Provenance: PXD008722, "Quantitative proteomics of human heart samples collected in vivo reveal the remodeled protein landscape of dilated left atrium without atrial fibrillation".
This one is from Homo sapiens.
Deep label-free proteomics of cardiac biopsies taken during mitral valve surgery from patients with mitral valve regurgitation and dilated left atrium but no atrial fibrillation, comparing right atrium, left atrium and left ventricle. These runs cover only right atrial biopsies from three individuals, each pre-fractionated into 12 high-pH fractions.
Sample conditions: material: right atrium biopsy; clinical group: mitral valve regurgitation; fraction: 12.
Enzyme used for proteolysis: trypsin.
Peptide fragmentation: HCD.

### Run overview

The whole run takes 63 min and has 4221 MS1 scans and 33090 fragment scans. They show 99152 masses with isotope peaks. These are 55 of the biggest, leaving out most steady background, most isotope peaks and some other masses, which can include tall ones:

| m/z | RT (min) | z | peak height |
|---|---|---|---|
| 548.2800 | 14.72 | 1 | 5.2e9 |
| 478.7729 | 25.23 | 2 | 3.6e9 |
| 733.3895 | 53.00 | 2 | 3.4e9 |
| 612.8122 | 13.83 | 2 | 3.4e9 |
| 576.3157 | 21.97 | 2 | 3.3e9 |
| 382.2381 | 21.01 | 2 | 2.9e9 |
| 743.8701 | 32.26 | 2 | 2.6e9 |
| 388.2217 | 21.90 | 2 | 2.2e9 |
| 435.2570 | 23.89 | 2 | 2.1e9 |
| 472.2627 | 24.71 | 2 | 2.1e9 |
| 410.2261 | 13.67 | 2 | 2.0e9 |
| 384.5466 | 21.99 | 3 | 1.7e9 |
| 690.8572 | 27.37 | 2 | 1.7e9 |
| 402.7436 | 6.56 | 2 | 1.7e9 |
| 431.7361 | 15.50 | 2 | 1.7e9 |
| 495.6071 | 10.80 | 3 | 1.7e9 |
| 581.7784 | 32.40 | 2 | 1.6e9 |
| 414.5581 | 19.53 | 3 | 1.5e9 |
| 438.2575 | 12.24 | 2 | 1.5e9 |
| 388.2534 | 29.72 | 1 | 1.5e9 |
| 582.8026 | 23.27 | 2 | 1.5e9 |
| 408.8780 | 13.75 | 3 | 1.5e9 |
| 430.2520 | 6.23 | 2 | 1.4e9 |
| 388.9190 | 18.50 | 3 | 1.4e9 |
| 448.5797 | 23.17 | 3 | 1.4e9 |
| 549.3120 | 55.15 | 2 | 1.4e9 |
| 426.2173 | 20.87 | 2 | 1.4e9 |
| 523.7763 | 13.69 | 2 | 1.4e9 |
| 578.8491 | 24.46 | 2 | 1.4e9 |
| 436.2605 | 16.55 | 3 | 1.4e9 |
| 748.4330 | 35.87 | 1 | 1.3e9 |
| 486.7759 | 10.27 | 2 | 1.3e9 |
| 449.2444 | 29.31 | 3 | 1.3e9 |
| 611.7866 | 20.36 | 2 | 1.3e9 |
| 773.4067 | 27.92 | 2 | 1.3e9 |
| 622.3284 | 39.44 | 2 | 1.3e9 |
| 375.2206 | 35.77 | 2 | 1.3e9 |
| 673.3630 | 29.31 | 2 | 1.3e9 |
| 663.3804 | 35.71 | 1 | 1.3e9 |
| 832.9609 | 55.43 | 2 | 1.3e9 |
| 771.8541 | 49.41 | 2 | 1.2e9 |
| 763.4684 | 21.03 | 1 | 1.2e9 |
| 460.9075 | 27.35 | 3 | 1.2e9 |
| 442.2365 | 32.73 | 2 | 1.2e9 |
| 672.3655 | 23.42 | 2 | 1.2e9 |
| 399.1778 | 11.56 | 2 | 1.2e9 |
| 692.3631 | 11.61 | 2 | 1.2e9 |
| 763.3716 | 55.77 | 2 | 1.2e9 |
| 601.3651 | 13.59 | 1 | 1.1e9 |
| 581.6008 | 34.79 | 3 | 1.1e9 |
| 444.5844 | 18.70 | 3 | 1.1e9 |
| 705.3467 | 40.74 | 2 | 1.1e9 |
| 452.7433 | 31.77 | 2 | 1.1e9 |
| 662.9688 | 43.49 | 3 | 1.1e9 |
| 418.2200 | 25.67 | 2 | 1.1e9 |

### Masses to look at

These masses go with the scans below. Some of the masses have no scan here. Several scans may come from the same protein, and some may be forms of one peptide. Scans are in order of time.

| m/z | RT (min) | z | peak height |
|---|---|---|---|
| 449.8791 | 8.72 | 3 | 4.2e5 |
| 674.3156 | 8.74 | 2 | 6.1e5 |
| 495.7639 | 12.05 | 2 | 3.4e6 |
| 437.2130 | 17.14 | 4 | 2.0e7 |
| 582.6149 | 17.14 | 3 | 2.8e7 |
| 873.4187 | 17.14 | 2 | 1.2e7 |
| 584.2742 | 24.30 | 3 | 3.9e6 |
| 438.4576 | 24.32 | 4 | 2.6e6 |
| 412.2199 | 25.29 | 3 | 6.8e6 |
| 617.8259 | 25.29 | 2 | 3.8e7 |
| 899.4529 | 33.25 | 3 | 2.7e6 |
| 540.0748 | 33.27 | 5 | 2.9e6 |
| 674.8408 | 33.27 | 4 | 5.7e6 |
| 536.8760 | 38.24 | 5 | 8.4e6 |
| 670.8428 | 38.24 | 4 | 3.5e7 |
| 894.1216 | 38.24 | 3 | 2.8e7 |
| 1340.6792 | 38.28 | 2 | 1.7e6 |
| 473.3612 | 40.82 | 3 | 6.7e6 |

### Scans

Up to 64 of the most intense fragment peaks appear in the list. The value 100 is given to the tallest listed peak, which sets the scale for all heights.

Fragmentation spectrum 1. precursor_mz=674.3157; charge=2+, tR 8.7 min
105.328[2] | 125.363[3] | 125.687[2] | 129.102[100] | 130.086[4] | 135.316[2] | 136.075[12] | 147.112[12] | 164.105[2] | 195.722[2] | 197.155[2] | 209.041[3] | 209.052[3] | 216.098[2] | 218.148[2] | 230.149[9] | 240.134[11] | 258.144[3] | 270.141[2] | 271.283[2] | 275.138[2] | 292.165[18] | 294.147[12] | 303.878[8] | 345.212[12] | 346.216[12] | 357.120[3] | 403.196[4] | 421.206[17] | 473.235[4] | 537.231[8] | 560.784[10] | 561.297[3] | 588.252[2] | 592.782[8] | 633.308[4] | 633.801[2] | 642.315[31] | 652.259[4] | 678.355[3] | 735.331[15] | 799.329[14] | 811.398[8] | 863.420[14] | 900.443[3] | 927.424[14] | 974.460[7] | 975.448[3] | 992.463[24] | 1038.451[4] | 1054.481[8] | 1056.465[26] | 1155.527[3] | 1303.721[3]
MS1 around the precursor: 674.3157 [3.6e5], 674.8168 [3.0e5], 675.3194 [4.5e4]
Match: YKEKFDNEM(+15.99)K
Match probability: 0.99
Peak annotations: 129.102: y1-H2O+, 642.315: prec-CH4SO++, 1056.465: y8+, 992.463: y8-CH4SO+, 292.165: b2+, 421.206: b3+, 735.331: y6-CH4SO+, 927.424: y7+, 799.329: y6+, 863.420: y7-CH4SO+, 136.075: Imm-Y, 147.112: y1+, 294.147: y2+, 560.784: y9-CH4SO++, 230.149: y2-CH4SO+, 592.782: y9++, 1054.481: b8+, 537.231: y4+, 811.398: b6+, 403.196: b3-H2O+, 1038.451: y8-H2O+, 473.235: y4-CH4SO+, 130.086: y1-NH3+, 652.259: y5+, 678.355: b5-H2O+, 275.138: b2-NH3+

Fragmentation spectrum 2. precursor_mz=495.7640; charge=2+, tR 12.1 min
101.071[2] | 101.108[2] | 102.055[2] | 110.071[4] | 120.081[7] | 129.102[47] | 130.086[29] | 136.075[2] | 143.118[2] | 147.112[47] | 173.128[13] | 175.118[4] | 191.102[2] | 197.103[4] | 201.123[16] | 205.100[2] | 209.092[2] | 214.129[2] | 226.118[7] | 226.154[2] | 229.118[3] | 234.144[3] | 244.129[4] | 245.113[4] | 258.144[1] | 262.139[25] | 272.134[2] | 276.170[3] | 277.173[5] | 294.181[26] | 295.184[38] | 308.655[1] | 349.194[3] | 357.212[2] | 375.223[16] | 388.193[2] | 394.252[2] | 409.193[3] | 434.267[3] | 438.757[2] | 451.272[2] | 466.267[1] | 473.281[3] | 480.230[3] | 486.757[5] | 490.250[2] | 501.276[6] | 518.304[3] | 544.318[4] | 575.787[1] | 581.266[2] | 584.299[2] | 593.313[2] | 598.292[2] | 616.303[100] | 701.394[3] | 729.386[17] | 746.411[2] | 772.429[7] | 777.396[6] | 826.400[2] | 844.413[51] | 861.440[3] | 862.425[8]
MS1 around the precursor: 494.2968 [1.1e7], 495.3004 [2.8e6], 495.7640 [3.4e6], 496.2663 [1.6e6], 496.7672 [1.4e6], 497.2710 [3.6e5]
Match: GRSSLDLDK
Match probability: 0.99
Peak annotations: 616.303: b6+, 844.413: b8+, 129.102: y1-H2O+, 147.112: y1+, 130.086: y1-NH3+, 262.139: y2+, 729.386: b7+, 375.223: y3+, 201.123: int SL, 173.128: int SL-CO, 501.276: b5+, 777.396: y7+, 486.757: prec-H2O++, 244.129: y2-H2O+, 197.103: b2-NH3+, 245.113: y2-NH3+, 473.281: a5+, 229.118: int LD, 701.394: a7+, 490.250: y4+, 101.108: Imm-K, 214.129: b2+, 388.193: b4+, 598.292: b6-H2O+, 826.400: b8-H2O+, 357.212: y3-H2O+, 308.655: b6++

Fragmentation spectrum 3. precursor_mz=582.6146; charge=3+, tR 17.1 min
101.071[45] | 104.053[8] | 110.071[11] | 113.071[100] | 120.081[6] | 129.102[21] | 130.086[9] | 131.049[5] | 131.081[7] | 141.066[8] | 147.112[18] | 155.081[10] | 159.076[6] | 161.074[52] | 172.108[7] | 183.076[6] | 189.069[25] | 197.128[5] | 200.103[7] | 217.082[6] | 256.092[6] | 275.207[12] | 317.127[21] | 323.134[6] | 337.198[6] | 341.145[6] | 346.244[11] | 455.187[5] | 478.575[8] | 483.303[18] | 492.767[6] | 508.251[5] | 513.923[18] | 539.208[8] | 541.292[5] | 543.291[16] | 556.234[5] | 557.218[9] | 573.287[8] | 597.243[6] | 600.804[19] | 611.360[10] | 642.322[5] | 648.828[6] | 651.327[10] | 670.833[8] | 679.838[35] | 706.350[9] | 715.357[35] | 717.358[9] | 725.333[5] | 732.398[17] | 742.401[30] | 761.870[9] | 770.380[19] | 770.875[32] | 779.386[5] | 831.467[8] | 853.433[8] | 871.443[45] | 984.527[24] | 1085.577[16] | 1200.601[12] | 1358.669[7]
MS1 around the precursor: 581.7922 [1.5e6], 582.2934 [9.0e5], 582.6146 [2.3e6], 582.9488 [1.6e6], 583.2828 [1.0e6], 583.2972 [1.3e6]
Match: GMQAGTDTLEMQHAKK
Match probability: 0.99
Peak annotations: 161.074: a2+, 871.443: y7+, 101.071: Imm-Q, 679.838: y12++, 715.357: y13++, 770.875: y14-NH3++, 742.401: y6+, 189.069: b2+, 984.527: y8+, 129.102: y1-H2O+, 317.127: b3+, 770.380: y14-H2O++, 600.804: y10++, 147.112: y1+, 483.303: y4+, 543.291: y9++, 1085.577: y9+, 1200.601: y10+, 275.207: y2+, 110.071: Imm-H, 346.244: y3+, 651.327: y11++, 611.360: y5+, 130.086: y1-NH3+, 706.350: y13-H2O++, 670.833: y12-H2O++, 853.433: y7-H2O+, 141.066: int GT-H2O, 104.053: Imm-M, 131.081: int GT-CO, 200.103: int QA, 172.108: int QA-CO, 1358.669: y12+, 217.082: int TD, 492.767: y8++, 159.076: int GT, 337.198: int HAK, 642.322: y11-H2O++, 779.386: y14++

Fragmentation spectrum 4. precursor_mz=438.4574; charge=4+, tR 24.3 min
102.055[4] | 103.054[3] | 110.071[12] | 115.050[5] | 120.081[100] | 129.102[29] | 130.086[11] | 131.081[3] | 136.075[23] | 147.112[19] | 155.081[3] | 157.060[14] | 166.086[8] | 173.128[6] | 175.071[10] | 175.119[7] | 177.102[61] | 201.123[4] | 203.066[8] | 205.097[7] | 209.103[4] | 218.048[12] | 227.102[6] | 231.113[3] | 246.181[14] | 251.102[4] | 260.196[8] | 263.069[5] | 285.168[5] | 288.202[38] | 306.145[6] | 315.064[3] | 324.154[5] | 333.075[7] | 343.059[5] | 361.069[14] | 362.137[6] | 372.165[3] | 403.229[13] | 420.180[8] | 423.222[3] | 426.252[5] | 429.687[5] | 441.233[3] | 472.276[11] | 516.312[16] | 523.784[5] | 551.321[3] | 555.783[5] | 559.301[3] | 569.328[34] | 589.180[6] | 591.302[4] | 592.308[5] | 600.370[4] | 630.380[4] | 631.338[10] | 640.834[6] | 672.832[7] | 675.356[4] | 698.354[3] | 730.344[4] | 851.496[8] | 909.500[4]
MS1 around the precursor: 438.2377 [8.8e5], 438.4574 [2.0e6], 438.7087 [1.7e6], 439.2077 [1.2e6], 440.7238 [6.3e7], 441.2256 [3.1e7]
Match: GFSDYAHM(+15.99)KEPPEVK
Match probability: 0.99
Peak annotations: 120.081: Imm-F, 177.102: a2+, 569.328: y5+, 129.102: y1-H2O+, 136.075: Imm-Y, 147.112: y1+, 246.181: y2+, 110.071: Imm-H, 130.086: y1-NH3+, 472.276: y4+, 175.071: int SD-CO, 203.066: int SD, 672.832: y11++, 205.097: b2+, 227.102: int EP, 640.834: y11-CH4SO++, 306.145: int EPP-H2O, 324.154: int EPP, 555.783: y9++, 285.168: y5++, 523.784: y9-CH4SO++, 909.500: y8-CH4SO+, 102.055: Imm-E, 730.344: y12++, 591.302: y10++, 209.103: int AH, 551.321: y5-H2O+, 559.301: y10-CH4SO++, 372.165: int YAH, 423.222: int PPEV

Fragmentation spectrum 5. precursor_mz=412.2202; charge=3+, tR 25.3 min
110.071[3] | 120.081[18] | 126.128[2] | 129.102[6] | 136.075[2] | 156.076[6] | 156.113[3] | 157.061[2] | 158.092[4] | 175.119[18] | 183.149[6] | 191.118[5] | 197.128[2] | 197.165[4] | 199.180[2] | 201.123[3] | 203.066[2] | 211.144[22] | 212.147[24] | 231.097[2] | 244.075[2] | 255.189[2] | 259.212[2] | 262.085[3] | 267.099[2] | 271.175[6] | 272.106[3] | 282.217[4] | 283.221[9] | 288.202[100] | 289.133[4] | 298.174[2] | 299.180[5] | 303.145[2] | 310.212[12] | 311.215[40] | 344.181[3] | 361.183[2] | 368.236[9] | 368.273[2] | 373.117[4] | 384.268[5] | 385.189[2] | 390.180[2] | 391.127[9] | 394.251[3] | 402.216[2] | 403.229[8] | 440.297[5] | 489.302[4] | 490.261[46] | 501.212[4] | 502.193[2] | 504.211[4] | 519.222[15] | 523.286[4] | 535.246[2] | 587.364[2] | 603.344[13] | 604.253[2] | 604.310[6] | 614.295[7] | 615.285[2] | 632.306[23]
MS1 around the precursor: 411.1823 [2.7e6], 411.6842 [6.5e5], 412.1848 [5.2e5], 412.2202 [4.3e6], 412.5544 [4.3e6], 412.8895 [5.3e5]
Match: KC(+57.02)TELISDIR
Match probability: 0.99
Peak annotations: 288.202: y2+, 490.261: y4+, 632.306: b5+, 175.119: y1+, 519.222: b4+, 603.344: y5+, 391.127: int C(+57.02)TE, 403.229: y3+, 614.295: b5-H2O+, 604.310: a5+, 271.175: y2-NH3+, 501.212: b4-H2O+, 289.133: b2+, 373.117: int C(+57.02)TE-H2O, 158.092: y1-NH3+, 504.211: int C(+57.02)TEL, 262.085: int C(+57.02)T, 201.123: int IS, 344.181: int TEL, 272.106: b2-NH3+, 231.097: int TE, 615.285: b5-NH3+, 203.066: int SD, 390.180: b3+, 502.193: b4-NH3+, 244.075: int C(+57.02)T-H2O

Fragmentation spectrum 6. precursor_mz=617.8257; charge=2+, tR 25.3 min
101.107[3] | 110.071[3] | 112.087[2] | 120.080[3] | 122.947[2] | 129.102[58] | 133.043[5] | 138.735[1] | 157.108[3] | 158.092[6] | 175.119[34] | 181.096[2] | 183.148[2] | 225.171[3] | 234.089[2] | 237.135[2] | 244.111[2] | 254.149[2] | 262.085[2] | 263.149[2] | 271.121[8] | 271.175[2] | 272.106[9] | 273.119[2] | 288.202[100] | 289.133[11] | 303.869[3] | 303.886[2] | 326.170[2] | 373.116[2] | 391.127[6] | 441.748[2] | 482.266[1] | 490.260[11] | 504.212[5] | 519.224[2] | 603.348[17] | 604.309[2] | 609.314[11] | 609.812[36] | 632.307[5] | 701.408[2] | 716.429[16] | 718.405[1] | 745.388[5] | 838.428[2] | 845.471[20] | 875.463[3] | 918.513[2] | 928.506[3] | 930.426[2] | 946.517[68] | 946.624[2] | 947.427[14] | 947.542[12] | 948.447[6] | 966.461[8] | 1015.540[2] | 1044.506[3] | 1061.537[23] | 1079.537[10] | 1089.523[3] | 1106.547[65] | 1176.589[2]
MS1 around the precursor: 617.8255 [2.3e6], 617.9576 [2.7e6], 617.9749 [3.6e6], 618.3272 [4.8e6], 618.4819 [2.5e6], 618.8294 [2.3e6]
Same neutral mass as scan 5, in a different charge state and at about the same time. The peaks in common include that scan's b2+, b4+, b5+, y1+, y2+, y4+ and y5+.
Match: KC(+57.02)TELISDIR
Match probability: 0.99
Peak annotations: 288.202: y2+, 946.517: y8+, 1106.547: y9+, 175.119: y1+, 845.471: y7+, 603.348: y5+, 716.429: y6+, 490.260: y4+, 609.314: prec-NH3++, 289.133: b2+, 272.106: b2-NH3+, 271.121: b2-H2O+, 391.127: int C(+57.02)TE, 158.092: y1-NH3+, 504.212: int C(+57.02)TEL, 745.388: b6+, 133.043: Imm-C(cam), 632.307: b5+, 928.506: y8-H2O+, 101.107: a1+, 157.108: y1-H2O+, 1089.523: y9-NH3+, 930.426: b8-NH3+, 271.175: y2-NH3+, 604.309: a5+, 112.087: Imm-R-NH3, 373.116: int C(+57.02)TE-H2O, 519.224: b4+, 262.085: int C(+57.02)T, 234.089: int C(+57.02)T-CO

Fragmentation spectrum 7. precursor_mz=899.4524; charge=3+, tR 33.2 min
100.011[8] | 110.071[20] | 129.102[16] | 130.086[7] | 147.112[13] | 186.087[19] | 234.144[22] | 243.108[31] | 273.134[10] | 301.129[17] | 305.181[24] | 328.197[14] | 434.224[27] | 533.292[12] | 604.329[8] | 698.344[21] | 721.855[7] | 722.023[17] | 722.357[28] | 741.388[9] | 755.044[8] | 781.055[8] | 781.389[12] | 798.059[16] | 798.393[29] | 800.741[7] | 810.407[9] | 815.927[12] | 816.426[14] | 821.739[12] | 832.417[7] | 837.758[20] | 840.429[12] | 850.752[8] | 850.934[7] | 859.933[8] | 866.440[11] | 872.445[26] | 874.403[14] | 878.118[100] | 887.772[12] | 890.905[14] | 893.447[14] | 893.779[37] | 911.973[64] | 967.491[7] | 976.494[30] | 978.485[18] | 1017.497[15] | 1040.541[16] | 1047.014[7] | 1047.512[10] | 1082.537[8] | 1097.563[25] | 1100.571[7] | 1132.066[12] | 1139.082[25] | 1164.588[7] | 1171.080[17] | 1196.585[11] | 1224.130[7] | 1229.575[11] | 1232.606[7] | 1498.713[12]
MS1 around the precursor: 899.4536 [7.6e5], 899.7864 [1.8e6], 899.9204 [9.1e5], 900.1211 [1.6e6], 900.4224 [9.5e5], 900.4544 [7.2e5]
Match: GQGIM(+15.99)NKEPAVIGRPDFEHAVEASK
Match probability: 0.99
Peak annotations: 878.118: prec-CH4SO+++, 911.973: y17++, 893.779: prec-NH3+++, 243.108: b3+, 976.494: y18++, 434.224: y4+, 1097.563: y20++, 1139.082: y21-CH4SO++, 305.181: y3+, 234.144: y2+, 110.071: Imm-H, 837.758: y23+++, 186.087: b2+, 978.485: b18++, 1171.080: y21++, 1040.541: y19++, 129.102: y1-H2O+, 1017.497: y9+, 893.447: prec-H2O+++, 874.403: b8+, 147.112: y1+, 1132.066: b21++, 840.429: b16++, 533.292: y5+, 1229.575: y11+, 1196.585: b22++, 1047.512: b19++ M+1, 810.407: b8-CH4SO+, 741.388: y7+, 1082.537: b20++, 604.329: y6+, 130.086: y1-NH3+, 721.855: y13++, 1047.014: b19++, 967.491: y18-H2O++

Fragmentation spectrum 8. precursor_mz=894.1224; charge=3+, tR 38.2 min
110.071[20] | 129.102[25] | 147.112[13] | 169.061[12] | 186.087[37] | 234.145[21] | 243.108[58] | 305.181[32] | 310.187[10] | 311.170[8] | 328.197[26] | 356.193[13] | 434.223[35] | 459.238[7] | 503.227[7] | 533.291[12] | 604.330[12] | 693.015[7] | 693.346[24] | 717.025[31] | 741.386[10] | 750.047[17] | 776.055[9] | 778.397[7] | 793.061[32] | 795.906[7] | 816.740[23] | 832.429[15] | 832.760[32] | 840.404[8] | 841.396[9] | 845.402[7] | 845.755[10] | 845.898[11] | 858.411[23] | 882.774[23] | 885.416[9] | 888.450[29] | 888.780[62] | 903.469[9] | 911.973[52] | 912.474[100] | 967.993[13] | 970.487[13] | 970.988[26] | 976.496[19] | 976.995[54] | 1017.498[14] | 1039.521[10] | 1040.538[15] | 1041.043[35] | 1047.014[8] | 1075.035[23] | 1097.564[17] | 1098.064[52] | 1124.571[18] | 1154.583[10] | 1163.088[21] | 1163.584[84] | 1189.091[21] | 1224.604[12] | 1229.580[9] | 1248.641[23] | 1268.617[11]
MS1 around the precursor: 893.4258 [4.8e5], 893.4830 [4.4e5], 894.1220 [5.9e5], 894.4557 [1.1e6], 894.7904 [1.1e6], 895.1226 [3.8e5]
Against scan 7, the neutral mass is about 15.99 Da lighter. Shared peaks include that scan's y6+, y7+, y9+, y11+, y17++, y18++, y19++ and y20++. Moved by the same mass, divided by the ion's charge: that scan's b8+ to 858.411, b16++ to 832.429, b18++ to 970.487, y21++ to 1163.088.
Match: GQGIMNKEPAVIGRPDFEHAVEASK
Match probability: 0.99
Peak annotations: 912.474: y17++ M+1, 888.780: prec-NH3+++ M+1, 243.108: b3+, 911.973: y17++, 186.087: b2+, 1041.043: y19++ M+1, 434.223: y4+, 305.181: y3+, 888.450: prec-NH3+++, 970.988: b18++ M+1, 328.197: a4+, 129.102: y1-H2O+, 693.346: y12++, 858.411: b8+, 1163.088: y21++, 234.145: y2+, 110.071: Imm-H, 976.496: y18++, 1097.564: y20++, 1040.538: y19++, 832.429: b16++, 1017.498: y9+, 970.487: b18++, 147.112: y1+, 356.193: b4+, 169.061: b2-NH3+, 533.291: y5+, 604.330: y6+, 741.386: y7+, 903.469: y17-NH3++, 1229.580: y11+, 840.404: b8-H2O+, 778.397: y14++, 503.227: int MNKE

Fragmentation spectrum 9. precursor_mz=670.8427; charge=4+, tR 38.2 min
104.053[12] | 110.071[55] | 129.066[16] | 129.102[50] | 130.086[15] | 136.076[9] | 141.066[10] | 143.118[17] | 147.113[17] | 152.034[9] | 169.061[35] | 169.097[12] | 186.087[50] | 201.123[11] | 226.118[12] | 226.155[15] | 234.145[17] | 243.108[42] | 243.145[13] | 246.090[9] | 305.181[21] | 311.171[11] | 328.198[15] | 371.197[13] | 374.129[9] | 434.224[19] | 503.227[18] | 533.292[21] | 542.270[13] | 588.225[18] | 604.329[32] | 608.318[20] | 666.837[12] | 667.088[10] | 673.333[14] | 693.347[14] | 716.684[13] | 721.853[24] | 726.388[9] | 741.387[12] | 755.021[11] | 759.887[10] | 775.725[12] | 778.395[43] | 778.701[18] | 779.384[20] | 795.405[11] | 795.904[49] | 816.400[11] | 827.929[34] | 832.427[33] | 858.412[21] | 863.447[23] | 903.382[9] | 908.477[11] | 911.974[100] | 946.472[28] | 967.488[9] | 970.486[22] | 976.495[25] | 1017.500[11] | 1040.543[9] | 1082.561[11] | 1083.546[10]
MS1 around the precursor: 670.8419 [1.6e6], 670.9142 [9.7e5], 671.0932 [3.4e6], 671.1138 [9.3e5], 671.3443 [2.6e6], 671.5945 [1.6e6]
Same neutral mass as scan 8, at another charge and at about the same time. Shared peaks include scan 8's y6+, y7+, y9+, y12++, y14++, y17++, y18++ and y19++.
Match: GQGIMNKEPAVIGRPDFEHAVEASK
Match probability: 0.99
Peak annotations: 911.974: y17++, 110.071: Imm-H, 186.087: b2+, 129.102: y1-H2O+, 778.395: y14++, 243.108: b3+, 169.061: b2-NH3+, 827.929: y15++, 832.427: b16++, 604.329: y6+, 976.495: y18++, 721.853: y13++, 863.447: y16++, 970.486: b18++, 858.412: b8+, 533.292: y5+, 305.181: y3+, 608.318: y17+++, 434.224: y4+, 503.227: int MNKE, 147.113: y1+, 234.145: y2+, 130.086: y1-NH3+, 693.347: y12++, 371.197: y7++, 243.145: int NK, 741.387: y7+, 169.097: int PA, 775.725: y21+++, 104.053: Imm-M, 1017.500: y9+, 816.400: b23+++, 1040.543: y19++, 967.488: y18-H2O++, 246.090: int MN, 726.388: b14++

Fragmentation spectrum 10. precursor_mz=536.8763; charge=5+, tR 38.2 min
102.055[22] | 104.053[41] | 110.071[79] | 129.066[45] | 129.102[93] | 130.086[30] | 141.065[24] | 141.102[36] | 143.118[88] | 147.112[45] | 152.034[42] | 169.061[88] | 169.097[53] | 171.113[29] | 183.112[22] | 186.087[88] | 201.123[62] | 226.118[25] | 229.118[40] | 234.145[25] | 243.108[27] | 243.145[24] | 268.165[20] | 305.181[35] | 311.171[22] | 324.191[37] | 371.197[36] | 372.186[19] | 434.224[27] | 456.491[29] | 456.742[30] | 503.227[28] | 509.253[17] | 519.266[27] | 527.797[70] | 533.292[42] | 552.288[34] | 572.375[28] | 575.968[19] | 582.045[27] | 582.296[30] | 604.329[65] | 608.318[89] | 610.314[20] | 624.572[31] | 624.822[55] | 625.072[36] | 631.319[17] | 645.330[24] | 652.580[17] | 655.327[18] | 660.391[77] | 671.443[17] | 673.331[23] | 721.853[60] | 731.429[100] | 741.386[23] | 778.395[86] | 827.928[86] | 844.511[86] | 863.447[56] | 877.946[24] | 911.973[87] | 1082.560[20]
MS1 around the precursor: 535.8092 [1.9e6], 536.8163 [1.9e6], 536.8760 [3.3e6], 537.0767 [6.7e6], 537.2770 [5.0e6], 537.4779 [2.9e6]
Same neutral mass as scan 8, at another charge and at about the same time. Recurring here: that scan's y2+, y3+, y4+, y5+, y6+, y7+, y14++ and y17++.
Match: GQGIMNKEPAVIGRPDFEHAVEASK
Match probability: 0.99
Peak annotations: 129.102: y1-H2O+, 608.318: y17+++, 143.118: int GI-CO, 169.061: b2-NH3+, 186.087: b2+, 911.973: y17++, 778.395: y14++, 827.928: y15++, 110.071: Imm-H, 604.329: y6+, 201.123: int VE-CO, 721.853: y13++, 863.447: y16++, 169.097: int PA, 147.112: y1+, 533.292: y5+, 104.053: Imm-M, 229.118: int VE, 371.197: y7++, 141.102: int PA-CO, 305.181: y3+, 552.288: y15+++, 130.086: y1-NH3+, 171.113: int GI, 503.227: int MNKE, 243.108: b3+, 519.266: y14+++, 434.224: y4+, 234.145: y2+, 243.145: int NK, 741.386: y7+, 102.055: Imm-E, 268.165: int PAV, 575.968: y16+++, 372.186: int NKE, 509.253: y9++

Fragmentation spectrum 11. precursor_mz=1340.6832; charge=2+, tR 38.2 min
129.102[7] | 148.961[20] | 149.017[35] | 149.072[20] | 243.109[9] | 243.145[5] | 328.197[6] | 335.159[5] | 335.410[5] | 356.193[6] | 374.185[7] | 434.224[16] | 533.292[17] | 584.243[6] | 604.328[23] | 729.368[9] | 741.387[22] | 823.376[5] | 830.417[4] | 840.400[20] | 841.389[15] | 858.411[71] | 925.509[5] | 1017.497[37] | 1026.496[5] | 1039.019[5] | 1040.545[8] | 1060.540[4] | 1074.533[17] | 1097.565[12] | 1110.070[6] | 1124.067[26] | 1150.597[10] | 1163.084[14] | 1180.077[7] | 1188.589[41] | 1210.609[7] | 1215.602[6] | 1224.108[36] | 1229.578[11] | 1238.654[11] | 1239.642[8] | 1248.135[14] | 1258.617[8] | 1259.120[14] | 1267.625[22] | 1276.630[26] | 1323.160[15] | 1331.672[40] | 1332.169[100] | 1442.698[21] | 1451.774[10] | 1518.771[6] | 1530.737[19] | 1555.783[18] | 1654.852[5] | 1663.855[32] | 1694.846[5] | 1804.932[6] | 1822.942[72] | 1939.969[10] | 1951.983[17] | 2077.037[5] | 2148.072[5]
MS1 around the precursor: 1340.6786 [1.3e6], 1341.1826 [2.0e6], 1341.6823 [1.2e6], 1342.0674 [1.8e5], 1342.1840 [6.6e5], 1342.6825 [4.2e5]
The same neutral mass as scan 8, at another charge and at about the same time. Recurring here: scan 8's y5+, y6+, y7+, y9+, y11+, y19++, y20++ and y21++.
Match: GQGIMNKEPAVIGRPDFEHAVEASK
Match probability: 0.99
Peak annotations: 1332.169: prec-NH3++, 1822.942: y17+, 858.411: b8+, 1188.589: b22++, 1331.672: prec-H2O++, 1017.497: y9+, 1224.108: b23++, 1663.855: b16+, 1124.067: b21++, 604.328: y6+, 1267.625: b24++, 741.387: y7+, 1442.698: y13+, 840.400: b8-H2O+, 1555.783: y14+, 533.292: y5+, 1951.983: y18+, 1074.533: b20++, 434.224: y4+, 841.389: b8-NH3+, 1259.120: b24-NH3++, 1163.084: y21++, 1248.135: y23++, 1097.565: y20++, 1229.578: y11+, 1238.654: b12+, 1939.969: b18+, 1451.774: b14+, 729.368: b7+, 243.109: b3+, 1258.617: b24-H2O++, 1040.545: y19++, 1210.609: y22-H2O++, 374.185: int MNK, 129.102: y1-H2O+, 1180.077: b22-NH3++, 584.243: b6-NH3+, 356.193: b4+, 328.197: a4+, 1215.602: b23-NH3++, 1804.932: y17-H2O+, 2077.037: b19+, 1039.019: b19++, 1026.496: b10+, 2148.072: b20+, 243.145: int NK, 1654.852: y15+, 830.417: a8+

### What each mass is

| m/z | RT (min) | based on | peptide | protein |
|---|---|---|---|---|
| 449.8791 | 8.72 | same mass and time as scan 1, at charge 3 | YKEKFDNEM(+15.99)K | NEBL |
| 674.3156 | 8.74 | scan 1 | YKEKFDNEM(+15.99)K | NEBL |
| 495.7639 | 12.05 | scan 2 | GRSSLDLDK | NEBL |
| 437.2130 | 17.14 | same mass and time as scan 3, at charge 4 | GMQAGTDTLEMQHAKK | NEBL |
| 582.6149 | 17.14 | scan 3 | GMQAGTDTLEMQHAKK | NEBL |
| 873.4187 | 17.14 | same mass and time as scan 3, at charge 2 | GMQAGTDTLEMQHAKK | NEBL |
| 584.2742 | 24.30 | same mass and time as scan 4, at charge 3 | GFSDYAHM(+15.99)KEPPEVK | NEBL |
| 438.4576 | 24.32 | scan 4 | GFSDYAHM(+15.99)KEPPEVK | NEBL |
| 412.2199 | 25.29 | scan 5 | KC(+57.02)TELISDIR | NEBL |
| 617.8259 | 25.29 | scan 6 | KC(+57.02)TELISDIR | NEBL |
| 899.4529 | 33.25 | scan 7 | GQGIM(+15.99)NKEPAVIGRPDFEHAVEASK | NEBL |
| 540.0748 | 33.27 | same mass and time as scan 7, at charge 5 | GQGIM(+15.99)NKEPAVIGRPDFEHAVEASK | NEBL |
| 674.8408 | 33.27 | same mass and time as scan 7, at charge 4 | GQGIM(+15.99)NKEPAVIGRPDFEHAVEASK | NEBL |
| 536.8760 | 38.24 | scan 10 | GQGIMNKEPAVIGRPDFEHAVEASK | NEBL |
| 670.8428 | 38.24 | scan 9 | GQGIMNKEPAVIGRPDFEHAVEASK | NEBL |
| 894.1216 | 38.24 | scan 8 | GQGIMNKEPAVIGRPDFEHAVEASK | NEBL |
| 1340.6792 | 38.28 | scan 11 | GQGIMNKEPAVIGRPDFEHAVEASK | NEBL |
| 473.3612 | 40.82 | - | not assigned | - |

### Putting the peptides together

- Scans 1, 2, 3, 4, 5, 6, 7, 8, 9, 10 and 11: 6 peptides of Nebulette (NEBL, O76041). These scans cover residues 44-53, 135-149, 200-224, 231-240, 385-393 and 461-476 of its 1014 residues.